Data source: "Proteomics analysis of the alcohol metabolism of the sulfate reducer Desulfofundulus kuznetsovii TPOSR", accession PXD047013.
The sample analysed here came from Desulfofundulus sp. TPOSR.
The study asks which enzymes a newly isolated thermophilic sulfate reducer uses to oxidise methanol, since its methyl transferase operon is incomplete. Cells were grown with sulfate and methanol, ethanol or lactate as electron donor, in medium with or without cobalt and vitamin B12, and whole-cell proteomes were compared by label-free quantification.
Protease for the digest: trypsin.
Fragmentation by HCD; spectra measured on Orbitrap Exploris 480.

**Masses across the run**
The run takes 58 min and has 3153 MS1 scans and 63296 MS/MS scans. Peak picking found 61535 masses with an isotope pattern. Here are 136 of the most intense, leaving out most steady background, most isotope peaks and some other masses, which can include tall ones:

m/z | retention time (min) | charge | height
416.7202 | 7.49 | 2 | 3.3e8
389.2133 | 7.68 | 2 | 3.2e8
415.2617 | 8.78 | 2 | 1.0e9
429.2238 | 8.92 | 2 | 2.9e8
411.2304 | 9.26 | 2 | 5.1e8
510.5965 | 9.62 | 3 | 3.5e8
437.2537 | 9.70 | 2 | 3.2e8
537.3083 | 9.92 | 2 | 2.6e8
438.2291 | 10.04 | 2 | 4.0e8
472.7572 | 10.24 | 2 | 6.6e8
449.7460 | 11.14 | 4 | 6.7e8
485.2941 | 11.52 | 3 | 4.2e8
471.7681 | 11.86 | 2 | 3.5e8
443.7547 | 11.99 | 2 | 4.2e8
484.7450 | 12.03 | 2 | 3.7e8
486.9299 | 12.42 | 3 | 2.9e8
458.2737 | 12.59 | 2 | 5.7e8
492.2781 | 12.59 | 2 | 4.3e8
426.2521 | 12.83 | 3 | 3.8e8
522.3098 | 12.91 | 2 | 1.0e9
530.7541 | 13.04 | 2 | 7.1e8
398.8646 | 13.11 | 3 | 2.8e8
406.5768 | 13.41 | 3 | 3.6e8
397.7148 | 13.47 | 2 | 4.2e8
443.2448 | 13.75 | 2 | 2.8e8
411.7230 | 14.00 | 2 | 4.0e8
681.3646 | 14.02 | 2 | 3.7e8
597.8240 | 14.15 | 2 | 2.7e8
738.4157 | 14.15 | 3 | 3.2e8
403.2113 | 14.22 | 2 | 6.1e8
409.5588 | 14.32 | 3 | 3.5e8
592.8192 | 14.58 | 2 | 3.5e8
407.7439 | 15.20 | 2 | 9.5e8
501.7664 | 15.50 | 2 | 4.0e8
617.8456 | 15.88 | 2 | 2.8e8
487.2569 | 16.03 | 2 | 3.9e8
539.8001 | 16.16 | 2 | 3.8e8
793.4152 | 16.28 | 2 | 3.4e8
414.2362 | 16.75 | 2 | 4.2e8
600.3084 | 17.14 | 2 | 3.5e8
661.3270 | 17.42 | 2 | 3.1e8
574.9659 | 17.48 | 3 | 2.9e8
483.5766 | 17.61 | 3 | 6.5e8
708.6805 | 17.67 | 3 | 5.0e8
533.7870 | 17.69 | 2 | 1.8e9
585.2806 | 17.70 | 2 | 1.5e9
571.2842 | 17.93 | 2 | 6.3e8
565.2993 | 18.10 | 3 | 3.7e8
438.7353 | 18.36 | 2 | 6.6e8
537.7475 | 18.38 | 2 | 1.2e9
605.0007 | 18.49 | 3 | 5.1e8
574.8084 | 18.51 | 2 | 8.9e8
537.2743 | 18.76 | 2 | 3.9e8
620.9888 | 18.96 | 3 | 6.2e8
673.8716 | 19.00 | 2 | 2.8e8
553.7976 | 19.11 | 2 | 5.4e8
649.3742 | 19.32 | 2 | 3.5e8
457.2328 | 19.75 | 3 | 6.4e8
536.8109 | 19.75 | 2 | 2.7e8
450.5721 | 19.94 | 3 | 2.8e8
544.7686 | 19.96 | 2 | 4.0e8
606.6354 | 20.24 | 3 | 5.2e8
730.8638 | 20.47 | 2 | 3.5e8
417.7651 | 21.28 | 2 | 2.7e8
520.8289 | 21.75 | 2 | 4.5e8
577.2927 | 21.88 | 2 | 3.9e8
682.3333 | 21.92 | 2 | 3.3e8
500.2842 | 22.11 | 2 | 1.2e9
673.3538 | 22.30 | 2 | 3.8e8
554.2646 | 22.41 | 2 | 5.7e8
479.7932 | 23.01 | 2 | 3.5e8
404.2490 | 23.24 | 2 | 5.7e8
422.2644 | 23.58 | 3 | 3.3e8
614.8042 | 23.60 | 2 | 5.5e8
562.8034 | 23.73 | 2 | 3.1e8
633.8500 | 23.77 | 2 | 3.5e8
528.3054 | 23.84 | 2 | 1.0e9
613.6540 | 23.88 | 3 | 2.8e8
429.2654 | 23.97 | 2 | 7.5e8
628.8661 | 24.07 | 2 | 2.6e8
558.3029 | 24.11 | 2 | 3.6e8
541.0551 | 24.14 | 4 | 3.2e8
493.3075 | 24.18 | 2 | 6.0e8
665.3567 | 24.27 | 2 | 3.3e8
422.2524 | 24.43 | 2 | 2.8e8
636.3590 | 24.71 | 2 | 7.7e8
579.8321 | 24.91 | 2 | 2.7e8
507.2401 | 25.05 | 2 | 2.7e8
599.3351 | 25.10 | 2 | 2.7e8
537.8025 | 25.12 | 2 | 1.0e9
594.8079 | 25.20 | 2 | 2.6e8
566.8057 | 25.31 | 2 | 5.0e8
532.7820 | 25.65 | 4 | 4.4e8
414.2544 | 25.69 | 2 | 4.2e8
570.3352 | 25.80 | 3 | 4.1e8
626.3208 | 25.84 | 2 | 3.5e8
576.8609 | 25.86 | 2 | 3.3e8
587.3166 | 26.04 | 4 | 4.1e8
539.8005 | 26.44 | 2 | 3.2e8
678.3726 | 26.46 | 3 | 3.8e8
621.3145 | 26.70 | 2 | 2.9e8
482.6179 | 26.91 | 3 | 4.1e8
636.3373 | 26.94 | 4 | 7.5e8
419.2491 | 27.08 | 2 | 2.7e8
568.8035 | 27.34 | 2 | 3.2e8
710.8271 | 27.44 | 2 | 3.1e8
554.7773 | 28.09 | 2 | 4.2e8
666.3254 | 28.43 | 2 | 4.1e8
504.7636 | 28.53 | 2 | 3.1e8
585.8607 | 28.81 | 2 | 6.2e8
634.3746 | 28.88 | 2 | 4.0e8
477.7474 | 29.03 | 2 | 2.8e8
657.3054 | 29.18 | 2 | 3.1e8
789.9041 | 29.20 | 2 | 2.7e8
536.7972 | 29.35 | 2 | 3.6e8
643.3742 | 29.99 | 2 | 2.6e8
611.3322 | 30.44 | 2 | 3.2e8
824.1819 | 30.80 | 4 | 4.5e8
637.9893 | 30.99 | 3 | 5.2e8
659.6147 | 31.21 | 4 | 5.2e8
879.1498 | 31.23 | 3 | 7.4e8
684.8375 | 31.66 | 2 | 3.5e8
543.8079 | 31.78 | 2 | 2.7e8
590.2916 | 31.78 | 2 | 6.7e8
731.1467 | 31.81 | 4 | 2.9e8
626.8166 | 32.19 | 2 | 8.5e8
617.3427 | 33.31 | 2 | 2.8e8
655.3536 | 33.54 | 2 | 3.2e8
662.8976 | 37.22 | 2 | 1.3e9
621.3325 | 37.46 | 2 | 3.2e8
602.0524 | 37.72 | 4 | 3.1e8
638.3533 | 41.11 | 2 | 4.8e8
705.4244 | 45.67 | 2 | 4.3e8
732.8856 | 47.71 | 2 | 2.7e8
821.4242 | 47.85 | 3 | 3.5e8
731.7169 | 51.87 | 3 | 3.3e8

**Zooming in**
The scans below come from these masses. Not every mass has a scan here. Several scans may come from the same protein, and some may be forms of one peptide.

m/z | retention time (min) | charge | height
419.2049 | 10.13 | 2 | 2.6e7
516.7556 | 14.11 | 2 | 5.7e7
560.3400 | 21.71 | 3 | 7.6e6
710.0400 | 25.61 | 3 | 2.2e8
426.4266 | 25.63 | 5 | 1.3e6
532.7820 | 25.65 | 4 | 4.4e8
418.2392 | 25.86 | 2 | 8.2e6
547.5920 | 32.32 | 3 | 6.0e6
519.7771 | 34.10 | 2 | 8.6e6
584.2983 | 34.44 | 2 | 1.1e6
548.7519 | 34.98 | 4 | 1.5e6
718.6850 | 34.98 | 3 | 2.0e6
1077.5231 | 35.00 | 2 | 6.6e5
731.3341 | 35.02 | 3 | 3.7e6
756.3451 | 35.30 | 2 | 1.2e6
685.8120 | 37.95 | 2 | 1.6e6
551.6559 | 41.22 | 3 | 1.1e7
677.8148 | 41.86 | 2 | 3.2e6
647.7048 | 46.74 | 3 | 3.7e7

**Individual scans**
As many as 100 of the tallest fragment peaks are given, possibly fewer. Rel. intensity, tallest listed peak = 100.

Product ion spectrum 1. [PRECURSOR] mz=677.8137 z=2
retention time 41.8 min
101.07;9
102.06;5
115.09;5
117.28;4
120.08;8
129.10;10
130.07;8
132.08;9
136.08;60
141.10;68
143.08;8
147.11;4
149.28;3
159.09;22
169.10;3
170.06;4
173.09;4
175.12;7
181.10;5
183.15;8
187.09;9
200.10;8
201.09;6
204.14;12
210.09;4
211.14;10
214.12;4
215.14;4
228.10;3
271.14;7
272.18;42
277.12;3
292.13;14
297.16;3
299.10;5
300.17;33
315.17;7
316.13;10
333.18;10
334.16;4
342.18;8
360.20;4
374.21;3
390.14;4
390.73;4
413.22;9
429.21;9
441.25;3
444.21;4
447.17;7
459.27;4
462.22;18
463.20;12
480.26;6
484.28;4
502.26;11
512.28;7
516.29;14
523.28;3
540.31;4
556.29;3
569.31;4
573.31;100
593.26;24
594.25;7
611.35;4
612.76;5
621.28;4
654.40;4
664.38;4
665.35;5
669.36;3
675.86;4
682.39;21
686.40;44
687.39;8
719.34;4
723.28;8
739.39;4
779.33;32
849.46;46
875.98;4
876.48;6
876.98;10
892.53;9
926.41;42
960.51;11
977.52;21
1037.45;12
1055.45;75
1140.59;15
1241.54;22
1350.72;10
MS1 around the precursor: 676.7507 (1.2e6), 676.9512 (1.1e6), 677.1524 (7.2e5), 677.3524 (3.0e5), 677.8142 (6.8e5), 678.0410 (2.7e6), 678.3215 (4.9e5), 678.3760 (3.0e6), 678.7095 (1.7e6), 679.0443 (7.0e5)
Plausible peptides:
1. IWEFWMEEGK	99%
Fragment ions:
immonium E	102.06
immonium F	120.08
y1-H2O	129.10
y1	147.11
immonium W	159.09
y2	204.14
a2	272.18
b2	300.17
y3-H2O	315.17
y3	333.18
int(MEE)	390.14
b3	429.21
y4-H2O	444.21
int(WME)	447.17
y4	462.22
int(WEF)	463.20
y5	593.26
y9-NH3^2	612.76
y9^2	621.28
y6	779.33
y7	926.41
y8-H2O	1037.45
y8	1055.45
y9	1241.54
Probable second peptide in the scan: AAAQAVGLPLYQYLGGVNAR, 3+, precursor 678.04. Ions: b2 143.08, y1 175.12, b3 214.12, b4 342.18, y3 360.20, b5 413.22, y4 459.27, b6 512.28, y5 516.29, b7 569.31, y6 573.31, b8 682.39, y7 686.40, y8 849.46, b10 892.53, y9 977.52, y10 1140.59, y12 1350.72

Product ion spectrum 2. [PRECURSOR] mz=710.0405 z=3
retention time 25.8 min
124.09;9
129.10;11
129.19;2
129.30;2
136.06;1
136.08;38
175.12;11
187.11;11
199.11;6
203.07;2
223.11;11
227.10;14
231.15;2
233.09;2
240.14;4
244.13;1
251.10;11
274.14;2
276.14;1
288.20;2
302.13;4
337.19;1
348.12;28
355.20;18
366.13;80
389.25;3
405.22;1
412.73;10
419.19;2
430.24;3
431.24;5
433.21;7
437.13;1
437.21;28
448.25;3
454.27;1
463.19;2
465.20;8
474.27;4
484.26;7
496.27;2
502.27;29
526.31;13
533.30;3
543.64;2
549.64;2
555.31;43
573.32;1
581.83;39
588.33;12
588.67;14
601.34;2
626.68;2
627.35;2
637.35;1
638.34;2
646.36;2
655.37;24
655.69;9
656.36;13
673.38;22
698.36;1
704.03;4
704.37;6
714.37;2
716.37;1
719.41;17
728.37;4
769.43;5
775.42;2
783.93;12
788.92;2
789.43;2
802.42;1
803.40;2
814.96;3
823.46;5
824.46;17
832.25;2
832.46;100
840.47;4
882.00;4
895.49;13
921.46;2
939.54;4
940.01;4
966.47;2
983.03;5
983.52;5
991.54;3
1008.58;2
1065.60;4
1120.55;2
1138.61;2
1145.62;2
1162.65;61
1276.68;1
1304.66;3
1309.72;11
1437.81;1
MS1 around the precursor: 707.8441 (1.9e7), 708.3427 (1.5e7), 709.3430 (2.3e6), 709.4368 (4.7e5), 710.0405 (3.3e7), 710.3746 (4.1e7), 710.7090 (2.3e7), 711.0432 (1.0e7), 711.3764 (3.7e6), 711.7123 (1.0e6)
Plausible peptides: not identified

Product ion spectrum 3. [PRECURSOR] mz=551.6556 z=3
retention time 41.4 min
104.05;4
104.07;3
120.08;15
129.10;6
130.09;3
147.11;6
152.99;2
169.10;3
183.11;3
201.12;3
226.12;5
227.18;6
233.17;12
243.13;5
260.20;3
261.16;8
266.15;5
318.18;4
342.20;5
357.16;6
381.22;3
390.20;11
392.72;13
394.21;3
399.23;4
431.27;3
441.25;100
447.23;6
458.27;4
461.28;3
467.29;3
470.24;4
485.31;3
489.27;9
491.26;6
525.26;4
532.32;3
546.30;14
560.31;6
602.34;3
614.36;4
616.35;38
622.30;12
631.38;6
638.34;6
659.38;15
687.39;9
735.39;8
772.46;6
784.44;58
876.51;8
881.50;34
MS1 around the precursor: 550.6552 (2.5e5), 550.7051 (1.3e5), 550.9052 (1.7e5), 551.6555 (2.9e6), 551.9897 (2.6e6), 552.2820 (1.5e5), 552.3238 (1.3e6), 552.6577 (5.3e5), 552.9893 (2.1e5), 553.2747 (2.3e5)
Plausible peptides:
1. FLEVIGLPPAPQMIK	99%
Fragment ions:
immonium M	104.05
immonium F	120.08
y1-H2O	129.10
y1-NH3	130.09
y1	147.11
int(PA)	169.10
int(PQ)	226.12
a2	233.17
int(LE)	243.13
y2	260.20
b2	261.16
int(PPA)	266.15
int(LEV)	342.20
int(PQM)	357.16
b3	390.20
y7^2	392.72
int(PAPQ)	394.21
y8^2	441.25
int(PQMI)	470.24
b4	489.27
int(PPAPQ)	491.26
y5	616.35
int(PPAPQM)	622.30
int(PAPQMI)	638.34
b6	659.38
y6	687.39
b7	772.46
y7	784.44
y8	881.50

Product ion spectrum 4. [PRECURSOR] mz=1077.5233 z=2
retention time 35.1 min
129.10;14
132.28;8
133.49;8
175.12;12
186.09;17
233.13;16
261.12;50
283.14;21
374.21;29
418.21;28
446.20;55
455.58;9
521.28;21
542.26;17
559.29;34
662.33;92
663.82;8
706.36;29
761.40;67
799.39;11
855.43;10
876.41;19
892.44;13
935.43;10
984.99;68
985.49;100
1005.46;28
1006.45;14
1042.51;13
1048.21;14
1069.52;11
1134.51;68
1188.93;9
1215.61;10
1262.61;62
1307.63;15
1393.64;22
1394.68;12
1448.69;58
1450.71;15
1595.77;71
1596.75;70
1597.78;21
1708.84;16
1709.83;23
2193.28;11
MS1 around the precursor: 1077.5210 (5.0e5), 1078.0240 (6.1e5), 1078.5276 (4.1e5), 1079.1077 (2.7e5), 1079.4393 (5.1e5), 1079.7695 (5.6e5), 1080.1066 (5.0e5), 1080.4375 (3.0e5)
Plausible peptides:
1. ANPYIFWKEEDVPGGFER	99%
Fragment ions:
y1	175.12
b2	186.09
int(PY-CO)	233.13
int(PY)	261.12
b3	283.14
int(PYI)	374.21
a4	418.21
b4	446.20
int(PYIF)	521.28
b5-NH3	542.26
b5	559.29
y6	662.33
b6	706.36
y7	761.40
y8	876.41
b7	892.44
y16^2	984.99
y16^2 iso1	985.49
y9	1005.46
y10	1134.51
y11	1262.61
b11	1393.64
y12	1448.69
y13	1595.77
y14	1708.84
y14 iso1	1709.83

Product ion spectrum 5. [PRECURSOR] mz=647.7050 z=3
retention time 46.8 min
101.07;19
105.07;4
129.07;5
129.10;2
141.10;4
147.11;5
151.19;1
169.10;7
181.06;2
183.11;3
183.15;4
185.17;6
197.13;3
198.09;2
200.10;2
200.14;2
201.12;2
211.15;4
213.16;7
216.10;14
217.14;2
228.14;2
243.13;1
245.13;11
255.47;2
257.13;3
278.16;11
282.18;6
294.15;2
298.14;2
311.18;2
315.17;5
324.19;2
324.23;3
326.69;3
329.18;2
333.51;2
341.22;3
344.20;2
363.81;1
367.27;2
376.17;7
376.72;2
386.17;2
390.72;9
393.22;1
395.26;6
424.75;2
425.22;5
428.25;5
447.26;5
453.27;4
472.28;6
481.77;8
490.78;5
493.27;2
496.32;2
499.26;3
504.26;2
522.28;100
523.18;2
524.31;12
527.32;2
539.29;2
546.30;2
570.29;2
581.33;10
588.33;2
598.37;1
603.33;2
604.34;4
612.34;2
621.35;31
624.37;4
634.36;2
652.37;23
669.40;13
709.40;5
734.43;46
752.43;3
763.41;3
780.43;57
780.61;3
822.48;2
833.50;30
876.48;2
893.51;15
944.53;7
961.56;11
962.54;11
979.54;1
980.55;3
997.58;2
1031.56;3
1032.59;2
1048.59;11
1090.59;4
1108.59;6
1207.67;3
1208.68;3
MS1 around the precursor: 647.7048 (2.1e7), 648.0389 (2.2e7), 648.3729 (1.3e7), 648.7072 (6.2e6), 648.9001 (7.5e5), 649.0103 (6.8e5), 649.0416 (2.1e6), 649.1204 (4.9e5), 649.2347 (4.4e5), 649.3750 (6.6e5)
Plausible peptides:
1. AP(+15.99)ILEGAQIAQVIVPFMK	98%
Fragment ions:
immonium Q	101.07
int(GA)	129.07
y1-H2O	129.10
y1	147.11
int(VI-CO)	185.17
int(VP)	197.13
int(AQ)	200.10
int(QV-CO)	200.14
int(VI)	213.16
int(PF-CO)	217.14
int(QV)	228.14
int(LE)	243.13
int(PF)	245.13
int(GAQ)	257.13
y2	278.16
y5^2	311.18
int(QVI)	341.22
int(VPF)	344.20
int(PFM)	376.17
int(EGAQ)	386.17
y3	425.22
y4-H2O	504.26
y4	522.28
y5	621.35
y6	734.43
y7	833.50
y8-NH3	944.53
y8	961.56
b10-H2O	962.54
b10	980.55
y9	1032.59
b11-H2O	1090.59
b11	1108.59
b12	1207.67
b12 iso1	1208.68

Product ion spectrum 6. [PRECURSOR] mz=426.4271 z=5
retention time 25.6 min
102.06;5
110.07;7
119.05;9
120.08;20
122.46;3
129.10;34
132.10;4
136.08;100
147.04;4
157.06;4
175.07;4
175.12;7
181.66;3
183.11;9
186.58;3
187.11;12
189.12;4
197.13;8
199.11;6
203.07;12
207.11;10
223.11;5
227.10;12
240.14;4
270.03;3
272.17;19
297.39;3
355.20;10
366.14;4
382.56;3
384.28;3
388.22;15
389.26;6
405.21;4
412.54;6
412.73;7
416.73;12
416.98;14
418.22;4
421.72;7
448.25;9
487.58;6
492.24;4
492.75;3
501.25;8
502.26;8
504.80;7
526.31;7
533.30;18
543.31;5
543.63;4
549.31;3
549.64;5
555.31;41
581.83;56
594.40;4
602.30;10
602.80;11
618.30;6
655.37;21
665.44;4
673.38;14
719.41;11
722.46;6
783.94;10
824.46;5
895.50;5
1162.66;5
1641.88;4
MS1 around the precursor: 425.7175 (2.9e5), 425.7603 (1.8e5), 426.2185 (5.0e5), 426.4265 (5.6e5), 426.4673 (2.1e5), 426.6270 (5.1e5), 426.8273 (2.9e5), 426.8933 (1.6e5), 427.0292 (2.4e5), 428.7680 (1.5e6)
Plausible peptides: no peptide assigned

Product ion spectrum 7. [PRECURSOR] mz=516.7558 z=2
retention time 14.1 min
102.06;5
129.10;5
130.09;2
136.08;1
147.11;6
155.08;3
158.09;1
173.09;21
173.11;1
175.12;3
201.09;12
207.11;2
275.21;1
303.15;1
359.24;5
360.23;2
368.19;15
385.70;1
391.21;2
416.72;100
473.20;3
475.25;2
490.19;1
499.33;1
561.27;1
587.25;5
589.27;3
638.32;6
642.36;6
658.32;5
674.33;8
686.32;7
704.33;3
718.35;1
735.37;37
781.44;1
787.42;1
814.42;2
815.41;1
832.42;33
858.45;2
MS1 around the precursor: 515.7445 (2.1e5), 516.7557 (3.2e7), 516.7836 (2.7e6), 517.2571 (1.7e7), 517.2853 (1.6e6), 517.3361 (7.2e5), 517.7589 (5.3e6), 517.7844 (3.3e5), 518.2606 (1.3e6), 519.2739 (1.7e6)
Plausible peptides:
1. AEPPYDNVK	99%
Fragment ions:
immonium E	102.06
y1-H2O	129.10
y1-NH3	130.09
immonium Y	136.08
y1	147.11
a2	173.09
b2	201.09
y3	360.23
y6^2	368.19
y7^2	416.72
int(PPYD)	473.20
y4	475.25
int(PYDN)	490.19
int(PPYDN)	587.25
int(PYDNV)	589.27
y5	638.32
int(PPYDNV)	686.32
y6	735.37
y7-H2O	814.42
y7	832.42

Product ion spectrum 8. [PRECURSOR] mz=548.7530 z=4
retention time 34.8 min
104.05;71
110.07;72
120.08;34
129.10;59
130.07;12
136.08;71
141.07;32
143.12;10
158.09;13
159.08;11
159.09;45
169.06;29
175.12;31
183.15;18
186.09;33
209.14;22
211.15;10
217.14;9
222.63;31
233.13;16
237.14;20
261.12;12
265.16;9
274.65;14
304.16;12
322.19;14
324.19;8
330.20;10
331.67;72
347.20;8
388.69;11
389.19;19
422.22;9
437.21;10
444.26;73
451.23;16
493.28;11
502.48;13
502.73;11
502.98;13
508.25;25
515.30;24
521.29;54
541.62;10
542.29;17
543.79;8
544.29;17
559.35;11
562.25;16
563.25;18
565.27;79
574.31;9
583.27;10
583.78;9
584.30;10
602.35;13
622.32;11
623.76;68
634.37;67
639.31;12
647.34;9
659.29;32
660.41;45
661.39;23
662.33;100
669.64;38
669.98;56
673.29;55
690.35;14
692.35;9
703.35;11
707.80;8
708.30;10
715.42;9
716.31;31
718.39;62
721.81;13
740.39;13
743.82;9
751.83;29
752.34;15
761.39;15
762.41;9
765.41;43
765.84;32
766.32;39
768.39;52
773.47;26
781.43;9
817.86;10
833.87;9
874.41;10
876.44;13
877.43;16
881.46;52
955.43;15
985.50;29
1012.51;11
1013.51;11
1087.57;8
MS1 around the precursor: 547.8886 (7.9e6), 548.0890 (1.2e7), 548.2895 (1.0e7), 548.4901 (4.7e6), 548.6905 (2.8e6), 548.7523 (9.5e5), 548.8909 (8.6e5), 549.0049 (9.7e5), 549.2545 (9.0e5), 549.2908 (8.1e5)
Against scan 4, the neutral mass is about 37.95 Da heavier. The peaks in common include scan 4's b2, y1, y6 and y7.
Plausible peptides:
1. ANPYIFWKEEDVPGGFER with a potassium ion in place of a proton (+37.956 Da); the site is not settled	90%
Fragment ions:
immonium F	120.08
immonium Y	136.08
a2	158.09
immonium W	159.09
b2-NH3	169.06
y1	175.12
b2	186.09
y2	304.16
y6^2	331.67
y3	451.23
y16^4	502.48
y16^4 iso1	502.73
y16^4 iso2	502.98
y4	508.25
y5	565.27
y6	662.33
y16^3	669.64
y16^3 iso1	669.98
b11-NH3^2	707.80
b11-NH3^2 iso1	708.30
b11^2	716.31
y12^2	743.82
y7	761.39
b12^2	765.84
b14-H2O^2	833.87
y8	876.44
y15^2	955.43

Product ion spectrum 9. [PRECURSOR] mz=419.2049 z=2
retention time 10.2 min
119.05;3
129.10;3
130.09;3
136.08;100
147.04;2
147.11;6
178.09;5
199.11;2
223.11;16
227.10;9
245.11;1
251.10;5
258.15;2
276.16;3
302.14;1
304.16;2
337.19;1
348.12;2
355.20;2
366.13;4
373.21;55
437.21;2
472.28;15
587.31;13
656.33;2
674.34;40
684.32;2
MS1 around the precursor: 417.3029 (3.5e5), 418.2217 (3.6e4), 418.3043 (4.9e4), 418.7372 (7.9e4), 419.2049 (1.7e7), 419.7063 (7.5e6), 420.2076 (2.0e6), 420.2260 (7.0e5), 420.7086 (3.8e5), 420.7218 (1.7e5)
Plausible peptides:
1. YSDVPEK	99%
Fragment ions:
y1-H2O	129.10
y1-NH3	130.09
immonium Y	136.08
y1	147.11
int(PE-CO)	199.11
a2	223.11
int(PE)	227.10
b2	251.10
y2-H2O	258.15
y2	276.16
int(SDV)	302.14
b3-H2O	348.12
y3-H2O	355.20
b3	366.13
y3	373.21
y4	472.28
y5	587.31
y6-H2O	656.33
y6	674.34

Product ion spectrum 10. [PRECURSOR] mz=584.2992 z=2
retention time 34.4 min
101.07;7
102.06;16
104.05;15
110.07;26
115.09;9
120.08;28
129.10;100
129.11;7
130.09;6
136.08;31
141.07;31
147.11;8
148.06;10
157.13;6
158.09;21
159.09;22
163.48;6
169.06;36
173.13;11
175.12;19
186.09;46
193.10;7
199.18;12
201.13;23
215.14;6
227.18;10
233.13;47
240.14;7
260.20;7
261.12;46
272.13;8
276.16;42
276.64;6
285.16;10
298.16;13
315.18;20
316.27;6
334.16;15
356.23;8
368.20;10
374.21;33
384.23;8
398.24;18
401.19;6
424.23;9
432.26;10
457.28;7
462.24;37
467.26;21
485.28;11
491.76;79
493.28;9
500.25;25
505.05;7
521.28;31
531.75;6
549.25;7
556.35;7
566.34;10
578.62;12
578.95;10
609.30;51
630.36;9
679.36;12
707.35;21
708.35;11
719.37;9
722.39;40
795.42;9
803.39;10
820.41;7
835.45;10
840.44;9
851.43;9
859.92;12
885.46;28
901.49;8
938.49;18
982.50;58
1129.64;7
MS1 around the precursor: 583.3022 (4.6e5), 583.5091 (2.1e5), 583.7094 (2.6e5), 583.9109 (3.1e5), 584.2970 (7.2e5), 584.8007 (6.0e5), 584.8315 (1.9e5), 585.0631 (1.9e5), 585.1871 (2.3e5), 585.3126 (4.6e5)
Compared with scan 4, the neutral mass is about 986.45 Da lighter. The peaks in common include scan 4's b2. Moved by the same mass: that scan's y10 to 148.06 (y1 here), y11 to 276.16 (y2 here), y12 to 462.24 (y3 here), y13 to 609.30 (y4 here), y14 to 722.39 (y5 here).
Plausible peptides:
1. ANPYIFWKE	99%
Fragment ions:
immonium E	102.06
immonium F	120.08
immonium Y	136.08
y1	148.06
a2	158.09
immonium W	159.09
b2-NH3	169.06
b2	186.09
y2	276.16
int(PYI)	374.21
y3	462.24
y7^2	491.76
int(PYIF)	521.28
y4	609.30
int(PYIFW)	707.35
y5	722.39
int(PYIFWK)	835.45
y6	885.46
y7	982.50

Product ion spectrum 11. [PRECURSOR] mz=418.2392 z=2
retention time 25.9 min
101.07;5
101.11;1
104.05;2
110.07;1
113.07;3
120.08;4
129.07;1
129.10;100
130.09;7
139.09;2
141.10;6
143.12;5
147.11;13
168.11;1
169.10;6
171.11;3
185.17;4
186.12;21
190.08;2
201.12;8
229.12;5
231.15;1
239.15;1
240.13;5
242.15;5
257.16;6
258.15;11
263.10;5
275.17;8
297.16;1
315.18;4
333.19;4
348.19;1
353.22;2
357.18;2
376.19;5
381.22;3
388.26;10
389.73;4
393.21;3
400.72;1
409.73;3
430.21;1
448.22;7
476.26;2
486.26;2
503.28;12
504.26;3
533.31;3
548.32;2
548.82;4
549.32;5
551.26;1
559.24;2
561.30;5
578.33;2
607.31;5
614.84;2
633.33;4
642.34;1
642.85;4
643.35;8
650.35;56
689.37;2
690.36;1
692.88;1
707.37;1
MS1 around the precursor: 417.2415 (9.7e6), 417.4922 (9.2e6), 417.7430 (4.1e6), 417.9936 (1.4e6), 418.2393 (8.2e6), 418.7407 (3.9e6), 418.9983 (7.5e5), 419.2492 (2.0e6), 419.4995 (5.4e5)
Plausible peptides:
1. GKFDIQK	99%
Fragment ions:
immonium Q	101.07
immonium K	101.11
immonium F	120.08
y1-H2O	129.10
y1-NH3	130.09
y1	147.11
b2-H2O	168.11
b2-NH3	169.10
b2	186.12
int(DI-CO)	201.12
int(DI)	229.12
int(IQ)	242.15
y2-H2O	257.16
y2-NH3	258.15
int(FD)	263.10
y2	275.17
b3-H2O	315.18
b3	333.19
int(DIQ)	357.18
int(FDI)	376.19
y6-NH3^2	381.22
y3	388.26
y6^2	389.73
precursor-NH3^2	409.73
b4-H2O	430.21
b4	448.22
y4-NH3	486.26
y4	503.28
a5	533.31
b5	561.30
y5-NH3	633.33
y5	650.35
b6	689.37

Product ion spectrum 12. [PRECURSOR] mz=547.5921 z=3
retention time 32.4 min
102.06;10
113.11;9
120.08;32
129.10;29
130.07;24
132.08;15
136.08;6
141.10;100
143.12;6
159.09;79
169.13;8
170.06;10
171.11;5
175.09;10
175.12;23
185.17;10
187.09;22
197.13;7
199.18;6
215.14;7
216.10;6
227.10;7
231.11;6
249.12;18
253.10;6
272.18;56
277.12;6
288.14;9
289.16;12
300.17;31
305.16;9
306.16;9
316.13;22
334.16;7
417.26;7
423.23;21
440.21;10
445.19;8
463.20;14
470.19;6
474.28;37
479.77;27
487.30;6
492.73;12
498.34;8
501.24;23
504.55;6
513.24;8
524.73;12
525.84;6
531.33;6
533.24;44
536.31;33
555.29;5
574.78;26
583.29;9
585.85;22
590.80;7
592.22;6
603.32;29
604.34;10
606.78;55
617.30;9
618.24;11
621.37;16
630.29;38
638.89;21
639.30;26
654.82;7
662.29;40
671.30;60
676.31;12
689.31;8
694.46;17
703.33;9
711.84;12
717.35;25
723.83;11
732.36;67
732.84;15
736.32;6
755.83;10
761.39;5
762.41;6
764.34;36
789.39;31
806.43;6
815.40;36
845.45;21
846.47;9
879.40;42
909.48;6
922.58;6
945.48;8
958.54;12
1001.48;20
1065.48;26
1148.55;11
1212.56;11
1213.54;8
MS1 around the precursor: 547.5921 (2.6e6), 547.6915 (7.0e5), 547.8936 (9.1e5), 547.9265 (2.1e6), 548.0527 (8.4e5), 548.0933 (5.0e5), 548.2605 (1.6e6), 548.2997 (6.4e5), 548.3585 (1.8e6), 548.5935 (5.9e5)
Against scan 1, this peptide measures about 286.14 Da heavier. Shared peaks include scan 1's b2. Moved by the same mass, divided by the ion's charge: scan 1's y5 to 879.40 (y7 here), y6 to 1065.48 (y8 here), y7 to 1212.56 (y9 here), y9^2 to 764.34 (y11^2 here).
Plausible peptides:
1. IWEFWM(+15.99)EEGKNR	99%
Fragment ions:
immonium E	102.06
immonium F	120.08
immonium W	159.09
y1	175.12
a2	272.18
y2	289.16
b2	300.17
y3	417.26
y7^2	440.21
int(WEF)	463.20
y4	474.28
y8-CH4SO^2	501.24
y8-NH3^2	524.73
y8^2	533.24
y9-CH4SO^2	574.78
y5	603.32
y9^2	606.78
y10-H2O^2	662.29
y10^2	671.30
y6	732.36
y11-NH3^2	755.83
y11^2	764.34
y7-CH4SO	815.40
y7	879.40
y8-CH4SO	1001.48
y8	1065.48
y9	1212.56
Probable second peptide in the scan: RPDGSYIKFDENAAVIIKDDKSPR, 5+, precursor 547.69. Ions: y4 487.30, b5 513.24, b6 676.31, b7 789.39, y7 845.45, y8 958.54

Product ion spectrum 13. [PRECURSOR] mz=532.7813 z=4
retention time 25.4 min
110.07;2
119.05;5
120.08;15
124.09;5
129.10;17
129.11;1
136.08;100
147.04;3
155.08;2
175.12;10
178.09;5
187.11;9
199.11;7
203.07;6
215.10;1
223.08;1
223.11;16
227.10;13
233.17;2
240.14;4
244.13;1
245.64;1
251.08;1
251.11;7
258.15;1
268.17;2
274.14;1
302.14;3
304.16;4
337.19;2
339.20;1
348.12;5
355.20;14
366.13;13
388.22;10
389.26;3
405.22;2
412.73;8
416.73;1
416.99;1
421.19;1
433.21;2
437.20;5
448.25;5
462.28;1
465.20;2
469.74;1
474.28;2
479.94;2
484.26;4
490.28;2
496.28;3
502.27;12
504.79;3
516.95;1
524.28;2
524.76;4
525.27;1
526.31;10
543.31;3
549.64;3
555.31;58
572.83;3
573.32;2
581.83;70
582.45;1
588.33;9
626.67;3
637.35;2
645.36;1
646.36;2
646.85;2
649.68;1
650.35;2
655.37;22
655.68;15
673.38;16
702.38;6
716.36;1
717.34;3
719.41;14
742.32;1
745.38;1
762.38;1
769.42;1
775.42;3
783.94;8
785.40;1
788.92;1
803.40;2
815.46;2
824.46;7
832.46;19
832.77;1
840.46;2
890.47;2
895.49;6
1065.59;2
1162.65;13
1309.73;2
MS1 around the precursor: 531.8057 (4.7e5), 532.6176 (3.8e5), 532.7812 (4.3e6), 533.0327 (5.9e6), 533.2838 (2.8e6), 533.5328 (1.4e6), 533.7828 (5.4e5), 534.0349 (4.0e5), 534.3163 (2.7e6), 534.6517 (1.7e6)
Plausible peptides: no confident match

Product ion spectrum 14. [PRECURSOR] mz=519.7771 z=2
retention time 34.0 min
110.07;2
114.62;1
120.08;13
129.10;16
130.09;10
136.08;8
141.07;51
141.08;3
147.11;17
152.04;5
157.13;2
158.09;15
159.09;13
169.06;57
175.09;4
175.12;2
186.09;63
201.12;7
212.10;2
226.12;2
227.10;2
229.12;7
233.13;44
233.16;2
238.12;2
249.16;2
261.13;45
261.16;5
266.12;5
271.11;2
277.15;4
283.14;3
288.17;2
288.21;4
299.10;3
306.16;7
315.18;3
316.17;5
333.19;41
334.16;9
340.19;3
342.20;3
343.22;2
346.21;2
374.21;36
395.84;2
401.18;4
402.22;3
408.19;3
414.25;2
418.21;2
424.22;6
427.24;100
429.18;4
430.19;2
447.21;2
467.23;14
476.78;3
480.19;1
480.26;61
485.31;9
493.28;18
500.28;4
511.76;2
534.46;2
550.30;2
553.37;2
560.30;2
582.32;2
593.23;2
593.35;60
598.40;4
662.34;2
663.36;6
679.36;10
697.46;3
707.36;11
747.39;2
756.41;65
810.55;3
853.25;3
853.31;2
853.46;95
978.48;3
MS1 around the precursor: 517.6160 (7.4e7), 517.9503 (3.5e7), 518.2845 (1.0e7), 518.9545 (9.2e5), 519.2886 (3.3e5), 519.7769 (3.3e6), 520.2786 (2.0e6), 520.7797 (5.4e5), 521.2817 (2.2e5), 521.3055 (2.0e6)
Relative to scan 10, this peptide measures about 129.04 Da lighter. Shared peaks include scan 10's b2. Moved by the same mass: scan 10's y2 to 147.11 (y1 here), y3 to 333.19 (y2 here), y4 to 480.26 (y3 here), y5 to 593.35 (y4 here), y6 to 756.41 (y5 here).
Plausible peptides:
1. ANPYIFWK	99%
Fragment ions:
immonium F	120.08
y1-H2O	129.10
y1-NH3	130.09
immonium Y	136.08
y1	147.11
a2	158.09
immonium W	159.09
b2-NH3	169.06
b2	186.09
int(NP)	212.10
int(PY-CO)	233.13
int(YI-CO)	249.16
int(PY)	261.13
int(IF)	261.16
b3-NH3	266.12
int(YI)	277.15
b3	283.14
int(FW-CO)	306.16
y2-H2O	315.18
y2-NH3	316.17
y2	333.19
int(FW)	334.16
int(PYI)	374.21
int(YIF)	424.22
y6^2	427.24
b4-NH3	429.18
y3	480.26
y4	593.35
int(PYIFW)	707.36
y5	756.41
y6	853.46

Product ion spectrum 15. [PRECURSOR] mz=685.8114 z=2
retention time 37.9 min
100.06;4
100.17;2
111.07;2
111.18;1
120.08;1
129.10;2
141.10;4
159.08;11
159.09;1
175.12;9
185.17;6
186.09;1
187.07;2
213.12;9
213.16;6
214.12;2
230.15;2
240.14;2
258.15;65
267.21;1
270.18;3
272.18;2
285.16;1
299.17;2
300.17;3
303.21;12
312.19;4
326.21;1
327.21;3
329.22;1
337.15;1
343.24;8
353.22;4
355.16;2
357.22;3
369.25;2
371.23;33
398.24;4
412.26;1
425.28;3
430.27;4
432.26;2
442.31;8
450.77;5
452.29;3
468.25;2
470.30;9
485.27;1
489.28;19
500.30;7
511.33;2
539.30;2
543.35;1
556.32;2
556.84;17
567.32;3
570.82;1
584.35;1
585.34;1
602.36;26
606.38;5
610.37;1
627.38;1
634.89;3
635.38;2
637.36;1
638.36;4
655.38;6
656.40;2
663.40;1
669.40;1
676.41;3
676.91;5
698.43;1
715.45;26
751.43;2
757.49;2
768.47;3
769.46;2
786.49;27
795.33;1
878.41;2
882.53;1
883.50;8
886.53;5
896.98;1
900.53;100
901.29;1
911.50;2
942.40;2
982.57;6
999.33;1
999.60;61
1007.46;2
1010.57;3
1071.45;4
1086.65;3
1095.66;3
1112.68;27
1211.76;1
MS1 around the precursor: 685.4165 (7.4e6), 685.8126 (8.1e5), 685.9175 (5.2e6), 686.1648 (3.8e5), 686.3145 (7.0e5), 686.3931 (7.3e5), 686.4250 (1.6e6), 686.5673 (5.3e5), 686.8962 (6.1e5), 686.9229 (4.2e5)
Compared with scan 1, the neutral mass is about 16.00 Da heavier. The peaks in common include scan 1's b2. Shifted by that mass: that scan's y6 to 795.33, y7 to 942.40, y8 to 1071.45.
Plausible peptides:
1. IWEFWM(+15.99)EEGK	90%
Fragment ions:
immonium F	120.08
y1-H2O	129.10
immonium W	159.09
a2	272.18
b2	300.17
y6	795.33
y7-CH4SO	878.41
y7	942.40
y8	1071.45

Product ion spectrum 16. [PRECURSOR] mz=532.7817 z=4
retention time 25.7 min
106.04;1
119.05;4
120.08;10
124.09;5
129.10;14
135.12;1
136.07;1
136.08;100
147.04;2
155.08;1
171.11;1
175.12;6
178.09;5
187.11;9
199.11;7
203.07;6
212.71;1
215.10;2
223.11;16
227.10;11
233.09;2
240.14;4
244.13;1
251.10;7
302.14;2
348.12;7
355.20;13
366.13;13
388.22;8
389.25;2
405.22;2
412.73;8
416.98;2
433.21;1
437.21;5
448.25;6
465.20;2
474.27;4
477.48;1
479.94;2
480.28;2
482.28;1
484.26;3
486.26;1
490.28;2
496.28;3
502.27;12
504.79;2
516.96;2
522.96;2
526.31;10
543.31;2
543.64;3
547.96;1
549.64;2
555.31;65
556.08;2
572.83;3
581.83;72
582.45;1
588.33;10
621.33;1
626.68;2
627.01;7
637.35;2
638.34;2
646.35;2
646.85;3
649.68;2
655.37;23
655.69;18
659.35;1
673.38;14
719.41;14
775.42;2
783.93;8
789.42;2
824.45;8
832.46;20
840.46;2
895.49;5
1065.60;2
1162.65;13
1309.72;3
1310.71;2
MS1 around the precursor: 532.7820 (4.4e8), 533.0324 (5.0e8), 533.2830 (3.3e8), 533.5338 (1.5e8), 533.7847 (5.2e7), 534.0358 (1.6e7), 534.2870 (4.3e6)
Plausible peptides: no peptide assigned

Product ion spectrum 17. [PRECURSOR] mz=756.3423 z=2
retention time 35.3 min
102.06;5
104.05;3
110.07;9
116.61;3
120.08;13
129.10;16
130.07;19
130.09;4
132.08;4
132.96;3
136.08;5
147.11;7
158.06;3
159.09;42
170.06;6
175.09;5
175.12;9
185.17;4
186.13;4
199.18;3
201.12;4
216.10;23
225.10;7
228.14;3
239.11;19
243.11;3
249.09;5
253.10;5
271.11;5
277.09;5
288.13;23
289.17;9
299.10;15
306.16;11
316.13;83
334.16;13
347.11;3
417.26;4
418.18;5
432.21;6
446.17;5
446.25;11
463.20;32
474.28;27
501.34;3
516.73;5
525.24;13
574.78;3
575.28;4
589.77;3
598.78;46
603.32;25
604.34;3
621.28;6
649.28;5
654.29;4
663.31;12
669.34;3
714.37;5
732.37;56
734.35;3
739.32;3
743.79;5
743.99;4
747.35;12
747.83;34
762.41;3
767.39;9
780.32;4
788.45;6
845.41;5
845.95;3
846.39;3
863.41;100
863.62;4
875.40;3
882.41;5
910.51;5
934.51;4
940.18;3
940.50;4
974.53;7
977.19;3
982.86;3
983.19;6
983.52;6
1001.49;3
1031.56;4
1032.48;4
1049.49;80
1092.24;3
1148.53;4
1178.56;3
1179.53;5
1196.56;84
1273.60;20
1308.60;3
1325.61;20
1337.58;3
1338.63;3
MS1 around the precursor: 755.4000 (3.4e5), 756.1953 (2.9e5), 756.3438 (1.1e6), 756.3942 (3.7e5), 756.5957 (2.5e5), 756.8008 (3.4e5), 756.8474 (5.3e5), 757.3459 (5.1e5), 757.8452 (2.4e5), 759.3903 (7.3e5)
Relative to scan 12, this peptide measures about 129.08 Da lighter. The peaks in common include that scan's y1, y2, y3, y4, y5 and y6.
Plausible peptides:
1. WEFWMEEGKNR	99%
Fragment ions:
immonium E	102.06
immonium M	104.05
immonium F	120.08
immonium W	159.09
y1	175.12
int(GK)	186.13
a2	288.13
y2	289.17
int(FW-CO)	306.16
b2	316.13
int(FW)	334.16
y3	417.26
y7^2	432.21
b3	463.20
y4	474.28
y8-NH3^2	516.73
y8^2	525.24
y9-H2O^2	589.77
y9^2	598.78
y5	603.32
a4	621.28
b4	649.28
y10-H2O^2	654.29
y10^2	663.31
y6	732.37
precursor-NH3^2	747.83
b5	780.32
y7-NH3	846.39
y7	863.41
y8	1049.49
y9-H2O	1178.56
y9-NH3	1179.53
y9	1196.56
y10	1325.61
b10	1337.58

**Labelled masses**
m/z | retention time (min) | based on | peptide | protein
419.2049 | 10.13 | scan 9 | YSDVPEK | Dissimilatory sulfite reductase alpha subunit (A0A1M6D9M2)
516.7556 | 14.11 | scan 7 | AEPPYDNVK | Dissimilatory sulfite reductase alpha subunit (A0A1M6D9M2)
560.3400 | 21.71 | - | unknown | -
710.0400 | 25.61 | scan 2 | unknown | -
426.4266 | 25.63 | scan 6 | unknown | -
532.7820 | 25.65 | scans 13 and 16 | unknown | -
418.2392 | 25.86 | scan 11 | GKFDIQK | Dissimilatory sulfite reductase alpha subunit (A0A1M6D9M2)
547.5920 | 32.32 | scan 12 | IWEFWM(+15.99)EEGKNR | Dissimilatory sulfite reductase alpha subunit (A0A1M6D9M2)
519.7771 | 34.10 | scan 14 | ANPYIFWK | Dissimilatory sulfite reductase alpha subunit (A0A1M6D9M2)
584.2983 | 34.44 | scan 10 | ANPYIFWKE | Dissimilatory sulfite reductase alpha subunit (A0A1M6D9M2)
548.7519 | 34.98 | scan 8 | ANPYIFWKEEDVPGGFER with a potassium ion in place of a proton (+37.956 Da); the site is not settled | Dissimilatory sulfite reductase alpha subunit (A0A1M6D9M2)
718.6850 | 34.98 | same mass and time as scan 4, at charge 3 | ANPYIFWKEEDVPGGFER | Dissimilatory sulfite reductase alpha subunit (A0A1M6D9M2)
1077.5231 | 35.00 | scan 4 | ANPYIFWKEEDVPGGFER | Dissimilatory sulfite reductase alpha subunit (A0A1M6D9M2)
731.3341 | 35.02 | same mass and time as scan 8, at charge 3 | ANPYIFWKEEDVPGGFER with a potassium ion in place of a proton (+37.956 Da) (unlocalised) | Dissimilatory sulfite reductase alpha subunit (A0A1M6D9M2)
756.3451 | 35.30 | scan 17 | WEFWMEEGKNR | Dissimilatory sulfite reductase alpha subunit (A0A1M6D9M2)
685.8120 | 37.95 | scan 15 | IWEFWM(+15.99)EEGK | Dissimilatory sulfite reductase alpha subunit (A0A1M6D9M2)
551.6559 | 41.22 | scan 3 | FLEVIGLPPAPQMIK | Dissimilatory sulfite reductase alpha subunit (A0A1M6D9M2)
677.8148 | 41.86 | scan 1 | IWEFWMEEGK | Dissimilatory sulfite reductase alpha subunit (A0A1M6D9M2)
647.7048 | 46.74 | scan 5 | AP(+15.99)ILEGAQIAQVIVPFMK | Dissimilatory sulfite reductase alpha subunit (A0A1M6D9M2)

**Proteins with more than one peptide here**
- Scans 1, 3, 4, 5, 7, 8, 9, 10, 11, 12, 14, 15 and 17: 11 peptides of Dissimilatory sulfite reductase alpha subunit (SAMN02745219_00872, A0A1M6D9M2, Desulfofundulus thermosubterraneus). These scans cover residues 118-124, 306-312, 367-393, 399-410, 425-439 and 443-460 of its 471 residues.